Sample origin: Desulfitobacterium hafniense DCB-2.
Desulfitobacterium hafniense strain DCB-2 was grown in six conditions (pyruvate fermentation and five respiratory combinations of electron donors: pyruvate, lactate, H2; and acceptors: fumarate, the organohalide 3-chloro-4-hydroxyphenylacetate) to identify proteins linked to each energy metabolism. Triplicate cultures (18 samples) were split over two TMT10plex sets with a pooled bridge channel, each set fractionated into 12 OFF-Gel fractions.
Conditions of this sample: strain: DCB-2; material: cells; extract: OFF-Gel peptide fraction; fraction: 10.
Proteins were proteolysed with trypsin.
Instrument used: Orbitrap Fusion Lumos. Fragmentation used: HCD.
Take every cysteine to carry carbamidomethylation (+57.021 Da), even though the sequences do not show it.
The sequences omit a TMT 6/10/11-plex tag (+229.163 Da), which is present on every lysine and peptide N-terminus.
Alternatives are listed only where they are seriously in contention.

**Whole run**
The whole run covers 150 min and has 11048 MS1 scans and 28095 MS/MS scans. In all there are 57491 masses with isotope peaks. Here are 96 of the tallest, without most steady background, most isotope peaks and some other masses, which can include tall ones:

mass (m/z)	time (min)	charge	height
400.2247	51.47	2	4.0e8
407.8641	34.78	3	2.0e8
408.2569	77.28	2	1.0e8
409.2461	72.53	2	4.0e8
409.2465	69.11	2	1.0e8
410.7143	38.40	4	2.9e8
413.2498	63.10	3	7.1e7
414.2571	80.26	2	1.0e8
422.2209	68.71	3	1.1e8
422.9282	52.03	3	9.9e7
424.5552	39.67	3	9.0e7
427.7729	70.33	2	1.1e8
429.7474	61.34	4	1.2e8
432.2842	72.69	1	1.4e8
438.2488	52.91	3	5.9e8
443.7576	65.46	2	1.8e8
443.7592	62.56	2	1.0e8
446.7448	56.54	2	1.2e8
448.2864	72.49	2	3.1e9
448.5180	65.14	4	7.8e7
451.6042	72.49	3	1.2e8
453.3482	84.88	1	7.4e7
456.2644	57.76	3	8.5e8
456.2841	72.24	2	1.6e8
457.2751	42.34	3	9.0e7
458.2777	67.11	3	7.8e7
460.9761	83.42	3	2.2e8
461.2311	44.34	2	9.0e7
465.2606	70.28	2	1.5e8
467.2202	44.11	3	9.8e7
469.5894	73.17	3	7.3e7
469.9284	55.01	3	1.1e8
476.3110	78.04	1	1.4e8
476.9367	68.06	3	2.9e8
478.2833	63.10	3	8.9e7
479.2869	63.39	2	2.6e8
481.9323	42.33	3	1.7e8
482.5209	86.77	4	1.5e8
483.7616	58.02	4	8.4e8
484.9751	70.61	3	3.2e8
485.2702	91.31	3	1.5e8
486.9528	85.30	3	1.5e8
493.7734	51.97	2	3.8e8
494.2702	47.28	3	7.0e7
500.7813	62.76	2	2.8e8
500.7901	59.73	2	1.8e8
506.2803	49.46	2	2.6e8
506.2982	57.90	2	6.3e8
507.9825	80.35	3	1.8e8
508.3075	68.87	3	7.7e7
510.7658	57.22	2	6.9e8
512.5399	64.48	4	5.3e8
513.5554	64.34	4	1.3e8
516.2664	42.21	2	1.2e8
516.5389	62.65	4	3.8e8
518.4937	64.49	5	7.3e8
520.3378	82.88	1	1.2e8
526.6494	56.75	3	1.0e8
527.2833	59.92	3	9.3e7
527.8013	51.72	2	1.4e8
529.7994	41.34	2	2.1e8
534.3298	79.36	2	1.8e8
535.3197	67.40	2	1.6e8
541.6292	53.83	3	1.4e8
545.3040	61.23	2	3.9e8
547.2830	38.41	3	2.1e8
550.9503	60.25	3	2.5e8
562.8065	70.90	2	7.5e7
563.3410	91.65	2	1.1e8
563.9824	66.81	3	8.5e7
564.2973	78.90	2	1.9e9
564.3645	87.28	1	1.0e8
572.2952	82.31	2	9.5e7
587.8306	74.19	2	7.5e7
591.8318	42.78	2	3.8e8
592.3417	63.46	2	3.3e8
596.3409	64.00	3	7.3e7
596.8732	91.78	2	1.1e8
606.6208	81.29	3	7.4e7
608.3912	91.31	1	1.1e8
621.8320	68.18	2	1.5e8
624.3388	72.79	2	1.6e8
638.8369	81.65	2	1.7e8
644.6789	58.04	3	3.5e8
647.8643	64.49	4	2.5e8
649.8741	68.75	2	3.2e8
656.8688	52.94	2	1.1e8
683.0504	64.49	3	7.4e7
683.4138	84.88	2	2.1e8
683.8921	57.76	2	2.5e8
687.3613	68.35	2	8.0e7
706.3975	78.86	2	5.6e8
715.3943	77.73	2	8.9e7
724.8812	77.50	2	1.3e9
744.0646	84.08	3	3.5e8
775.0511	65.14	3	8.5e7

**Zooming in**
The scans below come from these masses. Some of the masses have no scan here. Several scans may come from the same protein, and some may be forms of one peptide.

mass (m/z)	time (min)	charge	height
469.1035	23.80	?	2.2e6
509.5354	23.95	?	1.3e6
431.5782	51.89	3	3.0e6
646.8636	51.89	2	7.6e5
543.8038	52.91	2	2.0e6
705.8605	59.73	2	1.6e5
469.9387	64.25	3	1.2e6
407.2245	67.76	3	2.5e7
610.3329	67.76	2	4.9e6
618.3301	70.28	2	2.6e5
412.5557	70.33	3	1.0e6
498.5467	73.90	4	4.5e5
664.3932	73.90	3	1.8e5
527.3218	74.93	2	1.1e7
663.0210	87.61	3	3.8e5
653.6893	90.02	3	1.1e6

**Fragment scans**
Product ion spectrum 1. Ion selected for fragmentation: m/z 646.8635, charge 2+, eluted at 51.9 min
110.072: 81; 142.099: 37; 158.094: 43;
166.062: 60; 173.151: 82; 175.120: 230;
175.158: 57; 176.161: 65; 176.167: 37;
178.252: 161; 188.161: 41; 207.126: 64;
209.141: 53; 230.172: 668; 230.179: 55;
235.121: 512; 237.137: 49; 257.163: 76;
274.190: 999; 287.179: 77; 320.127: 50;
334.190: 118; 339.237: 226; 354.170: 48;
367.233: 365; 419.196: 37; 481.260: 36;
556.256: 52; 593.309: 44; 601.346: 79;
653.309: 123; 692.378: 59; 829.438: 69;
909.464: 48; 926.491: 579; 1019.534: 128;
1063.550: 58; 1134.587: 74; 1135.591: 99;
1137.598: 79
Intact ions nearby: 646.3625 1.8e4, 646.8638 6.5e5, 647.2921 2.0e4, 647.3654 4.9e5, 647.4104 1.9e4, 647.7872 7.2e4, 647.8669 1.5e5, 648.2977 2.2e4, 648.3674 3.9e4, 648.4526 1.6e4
Best match: HPHVFGDVR
Match confidence: secure, 99%
Runners-up: none in contention
Fragment matches: 110.072 -> imm H, 158.094 -> y_1-NH3+, 175.120 -> y_1+, 207.126 -> int. PH-CO, 209.141 -> int. HV-CO, 230.172 -> intact tag, 235.121 -> int. PH, 237.137 -> int. HV, 257.163 -> y_2-NH3+, 274.190 -> y_2+, 320.127 -> int. FGD, 334.190 -> int. PHV, 339.237 -> a_1+, 367.233 -> b_1+, 419.196 -> int. VFGD, 481.260 -> int. PHVF, 593.309 -> y_5+, 601.346 -> b_3+, 653.309 -> int. PHVFGD, 692.378 -> y_6+, 829.438 -> y_7+, 909.464 -> y_8-NH3+, 926.491 -> y_8+, 1019.534 -> b_7+

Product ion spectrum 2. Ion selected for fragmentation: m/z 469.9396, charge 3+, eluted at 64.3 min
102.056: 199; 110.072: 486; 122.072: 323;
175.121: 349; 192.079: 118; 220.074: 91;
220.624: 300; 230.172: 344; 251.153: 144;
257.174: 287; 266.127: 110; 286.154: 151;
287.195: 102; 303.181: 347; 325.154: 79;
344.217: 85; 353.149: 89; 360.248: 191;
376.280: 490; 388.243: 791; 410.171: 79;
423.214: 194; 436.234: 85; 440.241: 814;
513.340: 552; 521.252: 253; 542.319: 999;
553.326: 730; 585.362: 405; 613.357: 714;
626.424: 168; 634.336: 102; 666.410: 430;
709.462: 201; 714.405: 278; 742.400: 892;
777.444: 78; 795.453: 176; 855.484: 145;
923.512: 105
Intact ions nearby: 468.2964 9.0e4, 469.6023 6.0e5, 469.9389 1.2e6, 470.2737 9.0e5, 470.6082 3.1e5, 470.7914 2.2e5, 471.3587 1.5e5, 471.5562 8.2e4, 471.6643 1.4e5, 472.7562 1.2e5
Best match: GTPGAELLHQR
Match confidence: secure, 99%
Runners-up: none in contention
Fragment matches: 102.056 -> imm E, 110.072 -> imm H, 175.121 -> y_1+, 220.624 -> y_3++, 230.172 -> intact tag, 251.153 -> int. LH, 266.127 -> int. HQ, 286.154 -> y_2-NH3+, 287.195 -> b_1+, 303.181 -> y_2+, 360.248 -> a_2+, 388.243 -> b_2+, 423.214 -> y_3-NH3+, 440.241 -> y_3+, 542.319 -> b_4+, 553.326 -> y_4+, 585.362 -> a_5+, 613.357 -> b_5+, 666.410 -> y_5+, 714.405 -> a_6+, 742.400 -> b_6+, 777.444 -> y_6-H2O+, 795.453 -> y_6+, 855.484 -> b_7+, 923.512 -> y_8+

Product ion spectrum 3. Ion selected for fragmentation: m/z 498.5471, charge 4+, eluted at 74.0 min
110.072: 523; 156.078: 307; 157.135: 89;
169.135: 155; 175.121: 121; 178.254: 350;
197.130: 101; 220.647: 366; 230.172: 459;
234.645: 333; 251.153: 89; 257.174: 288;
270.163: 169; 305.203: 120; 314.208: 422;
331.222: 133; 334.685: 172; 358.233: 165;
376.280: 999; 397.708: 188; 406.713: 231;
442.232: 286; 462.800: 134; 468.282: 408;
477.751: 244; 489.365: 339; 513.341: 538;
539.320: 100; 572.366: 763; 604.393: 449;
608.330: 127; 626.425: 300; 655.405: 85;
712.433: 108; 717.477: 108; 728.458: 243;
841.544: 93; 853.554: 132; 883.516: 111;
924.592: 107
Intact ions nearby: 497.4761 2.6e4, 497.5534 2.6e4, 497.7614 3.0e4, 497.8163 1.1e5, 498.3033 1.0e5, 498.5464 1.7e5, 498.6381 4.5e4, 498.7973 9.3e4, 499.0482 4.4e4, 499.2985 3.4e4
Best match: THAESGAALAGGILHK
Match confidence: secure, 99%
Runners-up: none in contention
Fragment matches: 110.072 -> imm H, 230.172 -> intact tag, 234.645 -> b_2++, 251.153 -> int. LH, 257.174 -> y_2++, 270.163 -> b_3++, 305.203 -> y_3-NH3++, 331.222 -> b_1+, 334.685 -> b_4++, 376.280 -> y_1+, 397.708 -> b_6-H2O++, 406.713 -> b_6++, 442.232 -> b_7++, 462.800 -> y_7++, 468.282 -> b_2+, 477.751 -> b_8++, 513.341 -> y_2+, 539.320 -> b_3+, 626.425 -> y_3+, 853.554 -> y_6+, 924.592 -> y_7+

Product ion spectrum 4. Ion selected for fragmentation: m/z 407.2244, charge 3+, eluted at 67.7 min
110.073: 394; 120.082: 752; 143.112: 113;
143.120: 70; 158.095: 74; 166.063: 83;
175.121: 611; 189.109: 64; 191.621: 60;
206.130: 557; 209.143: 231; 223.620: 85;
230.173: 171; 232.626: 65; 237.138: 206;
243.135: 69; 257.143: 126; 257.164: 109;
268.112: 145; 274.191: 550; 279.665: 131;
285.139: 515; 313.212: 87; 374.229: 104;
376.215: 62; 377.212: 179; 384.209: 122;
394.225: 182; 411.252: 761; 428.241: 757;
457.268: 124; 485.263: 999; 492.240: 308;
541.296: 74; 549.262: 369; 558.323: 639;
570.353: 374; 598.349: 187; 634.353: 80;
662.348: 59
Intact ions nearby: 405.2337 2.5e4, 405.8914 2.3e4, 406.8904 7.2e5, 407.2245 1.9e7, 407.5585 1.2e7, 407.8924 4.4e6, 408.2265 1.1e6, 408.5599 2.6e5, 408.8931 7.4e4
Best match: M[Oxidation]DGIFHVR
Match confidence: secure, 99%
Runners-up: none in contention
Fragment matches: 110.073 -> imm H, 120.082 -> imm F, 158.095 -> y_1-NH3+, 175.121 -> y_1+, 206.130 -> y_3++, 209.143 -> int. HV-CO, 230.173 -> intact tag, 237.138 -> int. HV, 257.143 -> int. FH-CO, 257.164 -> y_2-NH3+, 274.191 -> y_2+, 279.665 -> y_4++, 285.139 -> int. FH, 377.212 -> b_1+, 384.209 -> int. FHV, 394.225 -> y_3-NH3+, 411.252 -> y_3+, 428.241 -> b_2-CH4SO+, 485.263 -> b_3-CH4SO+, 492.240 -> b_2+, 541.296 -> y_4-NH3+, 549.262 -> b_3+, 558.323 -> y_4+, 598.349 -> b_4-CH4SO+, 634.353 -> a_4+, 662.348 -> b_4+

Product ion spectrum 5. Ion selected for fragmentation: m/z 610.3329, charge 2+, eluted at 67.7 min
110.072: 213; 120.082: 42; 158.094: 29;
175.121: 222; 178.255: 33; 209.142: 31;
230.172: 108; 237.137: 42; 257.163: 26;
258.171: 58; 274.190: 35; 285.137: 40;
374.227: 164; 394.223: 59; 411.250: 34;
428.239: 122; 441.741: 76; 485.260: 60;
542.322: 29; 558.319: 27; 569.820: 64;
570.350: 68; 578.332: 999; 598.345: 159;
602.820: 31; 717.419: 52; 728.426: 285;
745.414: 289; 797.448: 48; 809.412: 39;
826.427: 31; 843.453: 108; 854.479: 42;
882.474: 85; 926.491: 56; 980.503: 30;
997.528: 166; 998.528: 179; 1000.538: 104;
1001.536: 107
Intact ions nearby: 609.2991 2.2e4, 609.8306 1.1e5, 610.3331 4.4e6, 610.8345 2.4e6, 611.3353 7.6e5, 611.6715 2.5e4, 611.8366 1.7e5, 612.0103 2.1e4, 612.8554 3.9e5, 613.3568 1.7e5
Same neutral mass as scan 4, in a different charge state and at about the same time. Shared peaks include that scan's y_1+, y_2+, y_3+ and y_4+.
Best match: M[Oxidation]DGIFHVR
Match confidence: secure, 99%
Runners-up: none in contention
Fragment matches: 110.072 -> imm H, 120.082 -> imm F, 158.094 -> y_1-NH3+, 175.121 -> y_1+, 230.172 -> intact tag, 257.163 -> y_2-NH3+, 274.190 -> y_2+, 394.223 -> y_3-NH3+, 411.250 -> y_3+, 428.239 -> b_2-CH4SO+, 485.260 -> b_3-CH4SO+, 558.319 -> y_4+, 578.332 -> prec-CH4SO++, 598.345 -> b_4-CH4SO+, 728.426 -> y_6+, 745.414 -> b_5-CH4SO+, 809.412 -> b_5+, 826.427 -> y_7-NH3+, 843.453 -> y_7+, 882.474 -> b_6-CH4SO+

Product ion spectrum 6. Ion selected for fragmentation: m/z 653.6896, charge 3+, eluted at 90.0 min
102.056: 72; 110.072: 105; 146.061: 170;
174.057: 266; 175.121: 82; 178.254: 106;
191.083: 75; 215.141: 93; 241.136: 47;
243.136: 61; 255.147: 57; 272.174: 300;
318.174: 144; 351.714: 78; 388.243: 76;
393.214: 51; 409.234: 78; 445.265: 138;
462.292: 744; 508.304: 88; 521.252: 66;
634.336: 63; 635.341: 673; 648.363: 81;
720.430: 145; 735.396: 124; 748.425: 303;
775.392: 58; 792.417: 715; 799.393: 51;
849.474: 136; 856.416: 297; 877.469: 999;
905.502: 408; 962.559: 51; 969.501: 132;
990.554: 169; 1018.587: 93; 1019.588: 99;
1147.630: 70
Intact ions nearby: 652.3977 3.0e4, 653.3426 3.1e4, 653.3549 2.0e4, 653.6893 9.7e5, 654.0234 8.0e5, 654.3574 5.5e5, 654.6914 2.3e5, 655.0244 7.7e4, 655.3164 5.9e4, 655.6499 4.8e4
Best match: GTGW[Trp->Kynurenin]IEILGSGM[Oxidation]VHPR
Match confidence: probable, 90%
Runners-up: none in contention
Fragment matches: 102.056 -> imm E, 110.072 -> imm H, 175.121 -> y_1+, 215.141 -> int. IE-CO, 243.136 -> int. IE, 255.147 -> y_2-NH3+, 272.174 -> y_2+, 388.243 -> b_2+, 409.234 -> y_3+, 445.265 -> b_3+, 508.304 -> y_4+, 635.341 -> b_4+, 648.363 -> y_6-CH4SO+, 720.430 -> a_5+, 735.396 -> y_7-CH4SO+, 748.425 -> b_5+, 792.417 -> y_8-CH4SO+, 799.393 -> y_7+, 849.474 -> a_6+, 856.416 -> y_8+, 877.469 -> b_6+, 905.502 -> y_9-CH4SO+, 962.559 -> a_7+, 969.501 -> y_9+, 990.554 -> b_7+, 1018.587 -> y_10-CH4SO+, 1019.588 -> y_10-CH4SO+ isotope, 1147.630 -> y_11-CH4SO+

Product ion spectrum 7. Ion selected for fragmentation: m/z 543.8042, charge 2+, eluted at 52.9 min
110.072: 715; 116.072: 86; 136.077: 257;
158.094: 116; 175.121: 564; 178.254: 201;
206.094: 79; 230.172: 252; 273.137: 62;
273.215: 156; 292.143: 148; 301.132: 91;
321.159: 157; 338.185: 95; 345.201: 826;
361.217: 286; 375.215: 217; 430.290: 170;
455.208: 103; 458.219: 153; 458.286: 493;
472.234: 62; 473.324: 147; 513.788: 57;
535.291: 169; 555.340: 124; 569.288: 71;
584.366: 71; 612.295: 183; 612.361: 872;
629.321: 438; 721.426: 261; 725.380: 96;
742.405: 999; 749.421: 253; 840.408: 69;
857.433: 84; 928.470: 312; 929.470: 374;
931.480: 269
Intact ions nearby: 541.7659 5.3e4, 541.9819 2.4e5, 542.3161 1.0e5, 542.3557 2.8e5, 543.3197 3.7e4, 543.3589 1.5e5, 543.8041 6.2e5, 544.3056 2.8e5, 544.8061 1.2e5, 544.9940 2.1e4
Best match: DLPGHYR
Match confidence: secure, 99%
Runners-up: none in contention
Fragment matches: 110.072 -> imm H, 136.077 -> imm Y, 158.094 -> y_1-NH3+, 175.121 -> y_1+, 230.172 -> intact tag, 273.137 -> int. HY-CO, 292.143 -> int. PGH, 301.132 -> int. HY, 321.159 -> y_2-NH3+, 338.185 -> y_2+, 345.201 -> b_1+, 375.215 -> b_5++, 430.290 -> a_2+, 455.208 -> int. PGHY, 458.219 -> y_3-NH3+, 458.286 -> b_2+, 535.291 -> prec-NH3++, 555.340 -> b_3+, 584.366 -> a_4+, 612.295 -> y_5-NH3+, 612.361 -> b_4+, 629.321 -> y_5+, 721.426 -> a_5+, 725.380 -> y_6-NH3+, 742.405 -> y_6+, 749.421 -> b_5+

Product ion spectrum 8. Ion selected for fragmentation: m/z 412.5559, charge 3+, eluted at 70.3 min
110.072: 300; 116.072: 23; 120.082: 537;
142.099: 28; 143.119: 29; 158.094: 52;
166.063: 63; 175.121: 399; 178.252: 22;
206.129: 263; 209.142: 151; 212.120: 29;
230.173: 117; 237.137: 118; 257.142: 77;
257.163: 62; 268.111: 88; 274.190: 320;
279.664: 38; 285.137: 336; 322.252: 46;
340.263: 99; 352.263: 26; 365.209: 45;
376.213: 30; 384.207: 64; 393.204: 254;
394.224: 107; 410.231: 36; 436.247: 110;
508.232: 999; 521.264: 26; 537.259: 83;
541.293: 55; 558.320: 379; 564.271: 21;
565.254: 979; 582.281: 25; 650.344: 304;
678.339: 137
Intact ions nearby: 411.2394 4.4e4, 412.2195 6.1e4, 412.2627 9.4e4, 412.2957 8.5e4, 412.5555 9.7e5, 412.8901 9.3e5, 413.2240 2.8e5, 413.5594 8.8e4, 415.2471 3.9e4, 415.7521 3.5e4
Against scan 4, this peptide measures about 15.99 Da heavier. The peaks in common include scan 4's y_1+, y_2+, y_3++, y_4+ and y_4++. Shifted by that mass: that scan's b_1+ to 393.204, b_2+ to 508.232, b_3+ to 565.254, b_4+ to 678.339.
Best match: M[Dioxidation]DGIFHVR
Match confidence: probable, 90%
Runners-up: none in contention
Fragment matches: 110.072 -> imm H, 120.082 -> imm F, 158.094 -> y_1-NH3+, 175.121 -> y_1+, 206.129 -> y_3++, 209.142 -> int. HV-CO, 230.173 -> intact tag, 237.137 -> int. HV, 257.142 -> int. FH-CO, 257.163 -> y_2-NH3+, 274.190 -> y_2+, 279.664 -> y_4++, 285.137 -> int. FH, 365.209 -> a_1+, 384.207 -> int. FHV, 393.204 -> b_1+, 394.224 -> y_3-NH3+, 508.232 -> b_2+, 537.259 -> a_3+, 541.293 -> y_4-NH3+, 558.320 -> y_4+, 565.254 -> b_3+, 650.344 -> a_4+, 678.339 -> b_4+

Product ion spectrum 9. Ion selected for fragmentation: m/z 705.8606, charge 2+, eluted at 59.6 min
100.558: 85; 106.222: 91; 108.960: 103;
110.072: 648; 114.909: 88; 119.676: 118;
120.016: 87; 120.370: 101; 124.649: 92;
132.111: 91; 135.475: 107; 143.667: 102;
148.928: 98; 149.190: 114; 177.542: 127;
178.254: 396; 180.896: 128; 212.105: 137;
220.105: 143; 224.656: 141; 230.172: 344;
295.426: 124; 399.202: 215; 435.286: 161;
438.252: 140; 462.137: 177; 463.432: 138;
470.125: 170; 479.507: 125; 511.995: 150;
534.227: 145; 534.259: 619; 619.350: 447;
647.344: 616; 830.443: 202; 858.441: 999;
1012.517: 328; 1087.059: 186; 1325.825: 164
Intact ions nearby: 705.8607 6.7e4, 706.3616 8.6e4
Best match: unassigned

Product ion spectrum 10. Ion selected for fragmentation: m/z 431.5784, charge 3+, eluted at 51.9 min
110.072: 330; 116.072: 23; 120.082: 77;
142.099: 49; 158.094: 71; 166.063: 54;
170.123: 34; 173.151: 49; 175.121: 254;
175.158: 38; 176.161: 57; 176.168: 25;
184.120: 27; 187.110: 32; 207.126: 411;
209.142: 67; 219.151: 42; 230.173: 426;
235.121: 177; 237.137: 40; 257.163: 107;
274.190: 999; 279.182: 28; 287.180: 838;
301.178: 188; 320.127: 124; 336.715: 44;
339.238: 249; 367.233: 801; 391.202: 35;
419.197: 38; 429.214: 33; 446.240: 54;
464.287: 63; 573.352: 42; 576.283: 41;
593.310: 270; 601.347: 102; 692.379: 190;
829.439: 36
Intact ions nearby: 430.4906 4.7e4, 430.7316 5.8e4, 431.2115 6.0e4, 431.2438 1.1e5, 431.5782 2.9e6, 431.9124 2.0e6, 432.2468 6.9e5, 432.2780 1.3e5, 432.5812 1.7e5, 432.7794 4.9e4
Same neutral mass as scan 1, at another charge and at about the same time. Shared peaks include scan 1's b_1+, b_3+, y_1+, y_2+, y_5+, y_6+ and y_7+.
Best match: HPHVFGDVR
Match confidence: secure, 99%
Runners-up: none in contention
Fragment matches: 110.072 -> imm H, 120.082 -> imm F, 158.094 -> y_1-NH3+, 175.121 -> y_1+, 184.120 -> b_1++, 207.126 -> int. PH-CO, 209.142 -> int. HV-CO, 230.173 -> intact tag, 235.121 -> int. PH, 237.137 -> int. HV, 257.163 -> y_2-NH3+, 274.190 -> y_2+, 301.178 -> b_3++, 320.127 -> int. FGD, 339.238 -> a_1+, 367.233 -> b_1+, 419.197 -> int. VFGD, 429.214 -> y_4-NH3+, 446.240 -> y_4+, 464.287 -> b_2+, 573.352 -> a_3+, 576.283 -> y_5-NH3+, 593.310 -> y_5+, 601.347 -> b_3+, 692.379 -> y_6+, 829.439 -> y_7+

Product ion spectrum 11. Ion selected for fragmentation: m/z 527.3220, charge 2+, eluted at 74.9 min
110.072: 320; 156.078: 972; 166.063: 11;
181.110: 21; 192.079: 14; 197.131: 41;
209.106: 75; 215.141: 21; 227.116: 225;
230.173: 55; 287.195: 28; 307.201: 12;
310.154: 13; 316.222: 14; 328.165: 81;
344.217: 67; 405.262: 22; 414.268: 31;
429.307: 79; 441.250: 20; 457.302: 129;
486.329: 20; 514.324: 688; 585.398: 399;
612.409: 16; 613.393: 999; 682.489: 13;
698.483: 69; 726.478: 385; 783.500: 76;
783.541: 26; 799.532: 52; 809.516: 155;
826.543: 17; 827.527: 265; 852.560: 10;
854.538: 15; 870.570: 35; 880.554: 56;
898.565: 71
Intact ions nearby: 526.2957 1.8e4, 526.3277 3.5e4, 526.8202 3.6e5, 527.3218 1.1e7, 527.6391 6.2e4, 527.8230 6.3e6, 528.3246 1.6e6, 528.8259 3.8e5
Best match: GGLGVITAH
Match confidence: secure, 99%
Runners-up: none in contention
Fragment matches: 110.072 -> imm H, 156.078 -> y_1+, 197.131 -> int. IT-H2O, 209.106 -> y_2-H2O+, 215.141 -> int. IT, 227.116 -> y_2+, 230.173 -> intact tag, 287.195 -> b_1+, 310.154 -> y_3-H2O+, 316.222 -> a_2+, 328.165 -> y_3+, 344.217 -> b_2+, 429.307 -> a_3+, 441.250 -> y_4+, 457.302 -> b_3+, 486.329 -> a_4+, 514.324 -> b_4+, 585.398 -> a_5+, 613.393 -> b_5+, 698.483 -> a_6+, 726.478 -> b_6+, 799.532 -> a_7+, 809.516 -> b_7-H2O+, 827.527 -> b_7+, 870.570 -> a_8+, 880.554 -> b_8-H2O+, 898.565 -> b_8+

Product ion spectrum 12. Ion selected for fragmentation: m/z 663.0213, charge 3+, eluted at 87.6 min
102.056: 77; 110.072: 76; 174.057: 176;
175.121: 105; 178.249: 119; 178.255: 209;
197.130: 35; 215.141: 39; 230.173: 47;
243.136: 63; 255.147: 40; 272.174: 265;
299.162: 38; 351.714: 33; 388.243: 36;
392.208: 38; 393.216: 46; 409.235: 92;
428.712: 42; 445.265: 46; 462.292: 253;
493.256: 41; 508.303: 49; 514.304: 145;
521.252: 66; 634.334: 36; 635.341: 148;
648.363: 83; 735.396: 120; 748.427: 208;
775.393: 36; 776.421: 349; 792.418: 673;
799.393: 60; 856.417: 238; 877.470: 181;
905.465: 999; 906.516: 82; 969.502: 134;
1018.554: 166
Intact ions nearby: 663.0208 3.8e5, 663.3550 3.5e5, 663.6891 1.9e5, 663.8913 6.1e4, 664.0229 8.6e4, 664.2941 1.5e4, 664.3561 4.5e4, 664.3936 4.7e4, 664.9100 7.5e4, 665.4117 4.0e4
Against scan 6, this peptide measures about 28.00 Da heavier. Shared peaks include that scan's b_3+, y_1+, y_2+, y_3+, y_4+, y_7+, y_8+ and y_9+. Shifted by that mass: scan 6's b_5+ to 776.421, b_6+ to 905.465, b_7+ to 1018.554.
Best match: GTGW[Dioxidation]IEILGSGM[Oxidation]VHPR
Match confidence: probable, 90%
Runners-up: none in contention
Fragment matches: 102.056 -> imm E, 110.072 -> imm H, 175.121 -> y_1+, 215.141 -> int. IE-CO, 230.173 -> intact tag, 243.136 -> int. IE, 255.147 -> y_2-NH3+, 272.174 -> y_2+, 388.243 -> b_2+, 392.208 -> y_3-NH3+, 409.235 -> y_3+, 428.712 -> y_8++, 445.265 -> b_3+, 508.303 -> y_4+, 648.363 -> y_6-CH4SO+, 735.396 -> y_7-CH4SO+, 748.427 -> a_5+, 776.421 -> b_5+, 792.418 -> y_8-CH4SO+, 799.393 -> y_7+, 856.417 -> y_8+, 877.470 -> a_6+, 905.465 -> b_6+, 969.502 -> y_9+, 1018.554 -> b_7+

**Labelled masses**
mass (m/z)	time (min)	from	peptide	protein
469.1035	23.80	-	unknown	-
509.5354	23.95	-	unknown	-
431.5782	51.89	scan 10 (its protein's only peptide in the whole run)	HPHVFGDVR	MazG family protein (B8FZC0) (rests on one peptide)
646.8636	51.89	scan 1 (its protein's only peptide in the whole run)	HPHVFGDVR	MazG family protein (B8FZC0) (rests on one peptide)
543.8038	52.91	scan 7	DLPGHYR	GHMP kinase (B8G246)
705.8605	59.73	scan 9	unknown	-
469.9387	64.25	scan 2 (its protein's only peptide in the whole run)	GTPGAELLHQR	L-carnitine dehydratase/bile acid-inducible protein F (B8G0V5) (rests on one peptide)
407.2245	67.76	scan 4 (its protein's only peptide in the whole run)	M[Oxidation]DGIFHVR	Molybdopterin converting factor, subunit 2 (B8FYF7) (rests on one peptide)
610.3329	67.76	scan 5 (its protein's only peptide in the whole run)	M[Oxidation]DGIFHVR	Molybdopterin converting factor, subunit 2 (B8FYF7) (rests on one peptide)
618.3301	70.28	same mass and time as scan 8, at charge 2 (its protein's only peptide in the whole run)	M[Dioxidation]DGIFHVR	Molybdopterin converting factor, subunit 2 (B8FYF7) (rests on one peptide)
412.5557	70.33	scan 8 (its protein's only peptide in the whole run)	M[Dioxidation]DGIFHVR	Molybdopterin converting factor, subunit 2 (B8FYF7) (rests on one peptide)
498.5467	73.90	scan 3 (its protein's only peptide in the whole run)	THAESGAALAGGILHK	Metal dependent phosphohydrolase (B8G007) (rests on one peptide)
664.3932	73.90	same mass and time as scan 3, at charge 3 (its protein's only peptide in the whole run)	THAESGAALAGGILHK	Metal dependent phosphohydrolase (B8G007) (rests on one peptide)
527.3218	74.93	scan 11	GGLGVITAH	GHMP kinase (B8G246)
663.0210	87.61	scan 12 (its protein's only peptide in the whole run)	GTGW[Dioxidation]IEILGSGM[Oxidation]VHPR	pheS (rests on one peptide)
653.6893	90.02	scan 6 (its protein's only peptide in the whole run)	GTGW[Trp->Kynurenin]IEILGSGM[Oxidation]VHPR	pheS (rests on one peptide)

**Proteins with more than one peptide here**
- Scans 7 and 11: 2 peptides of GHMP kinase (Dhaf_1308, B8G246). These scans cover residues 191-197 and 253-261 of its 329 residues.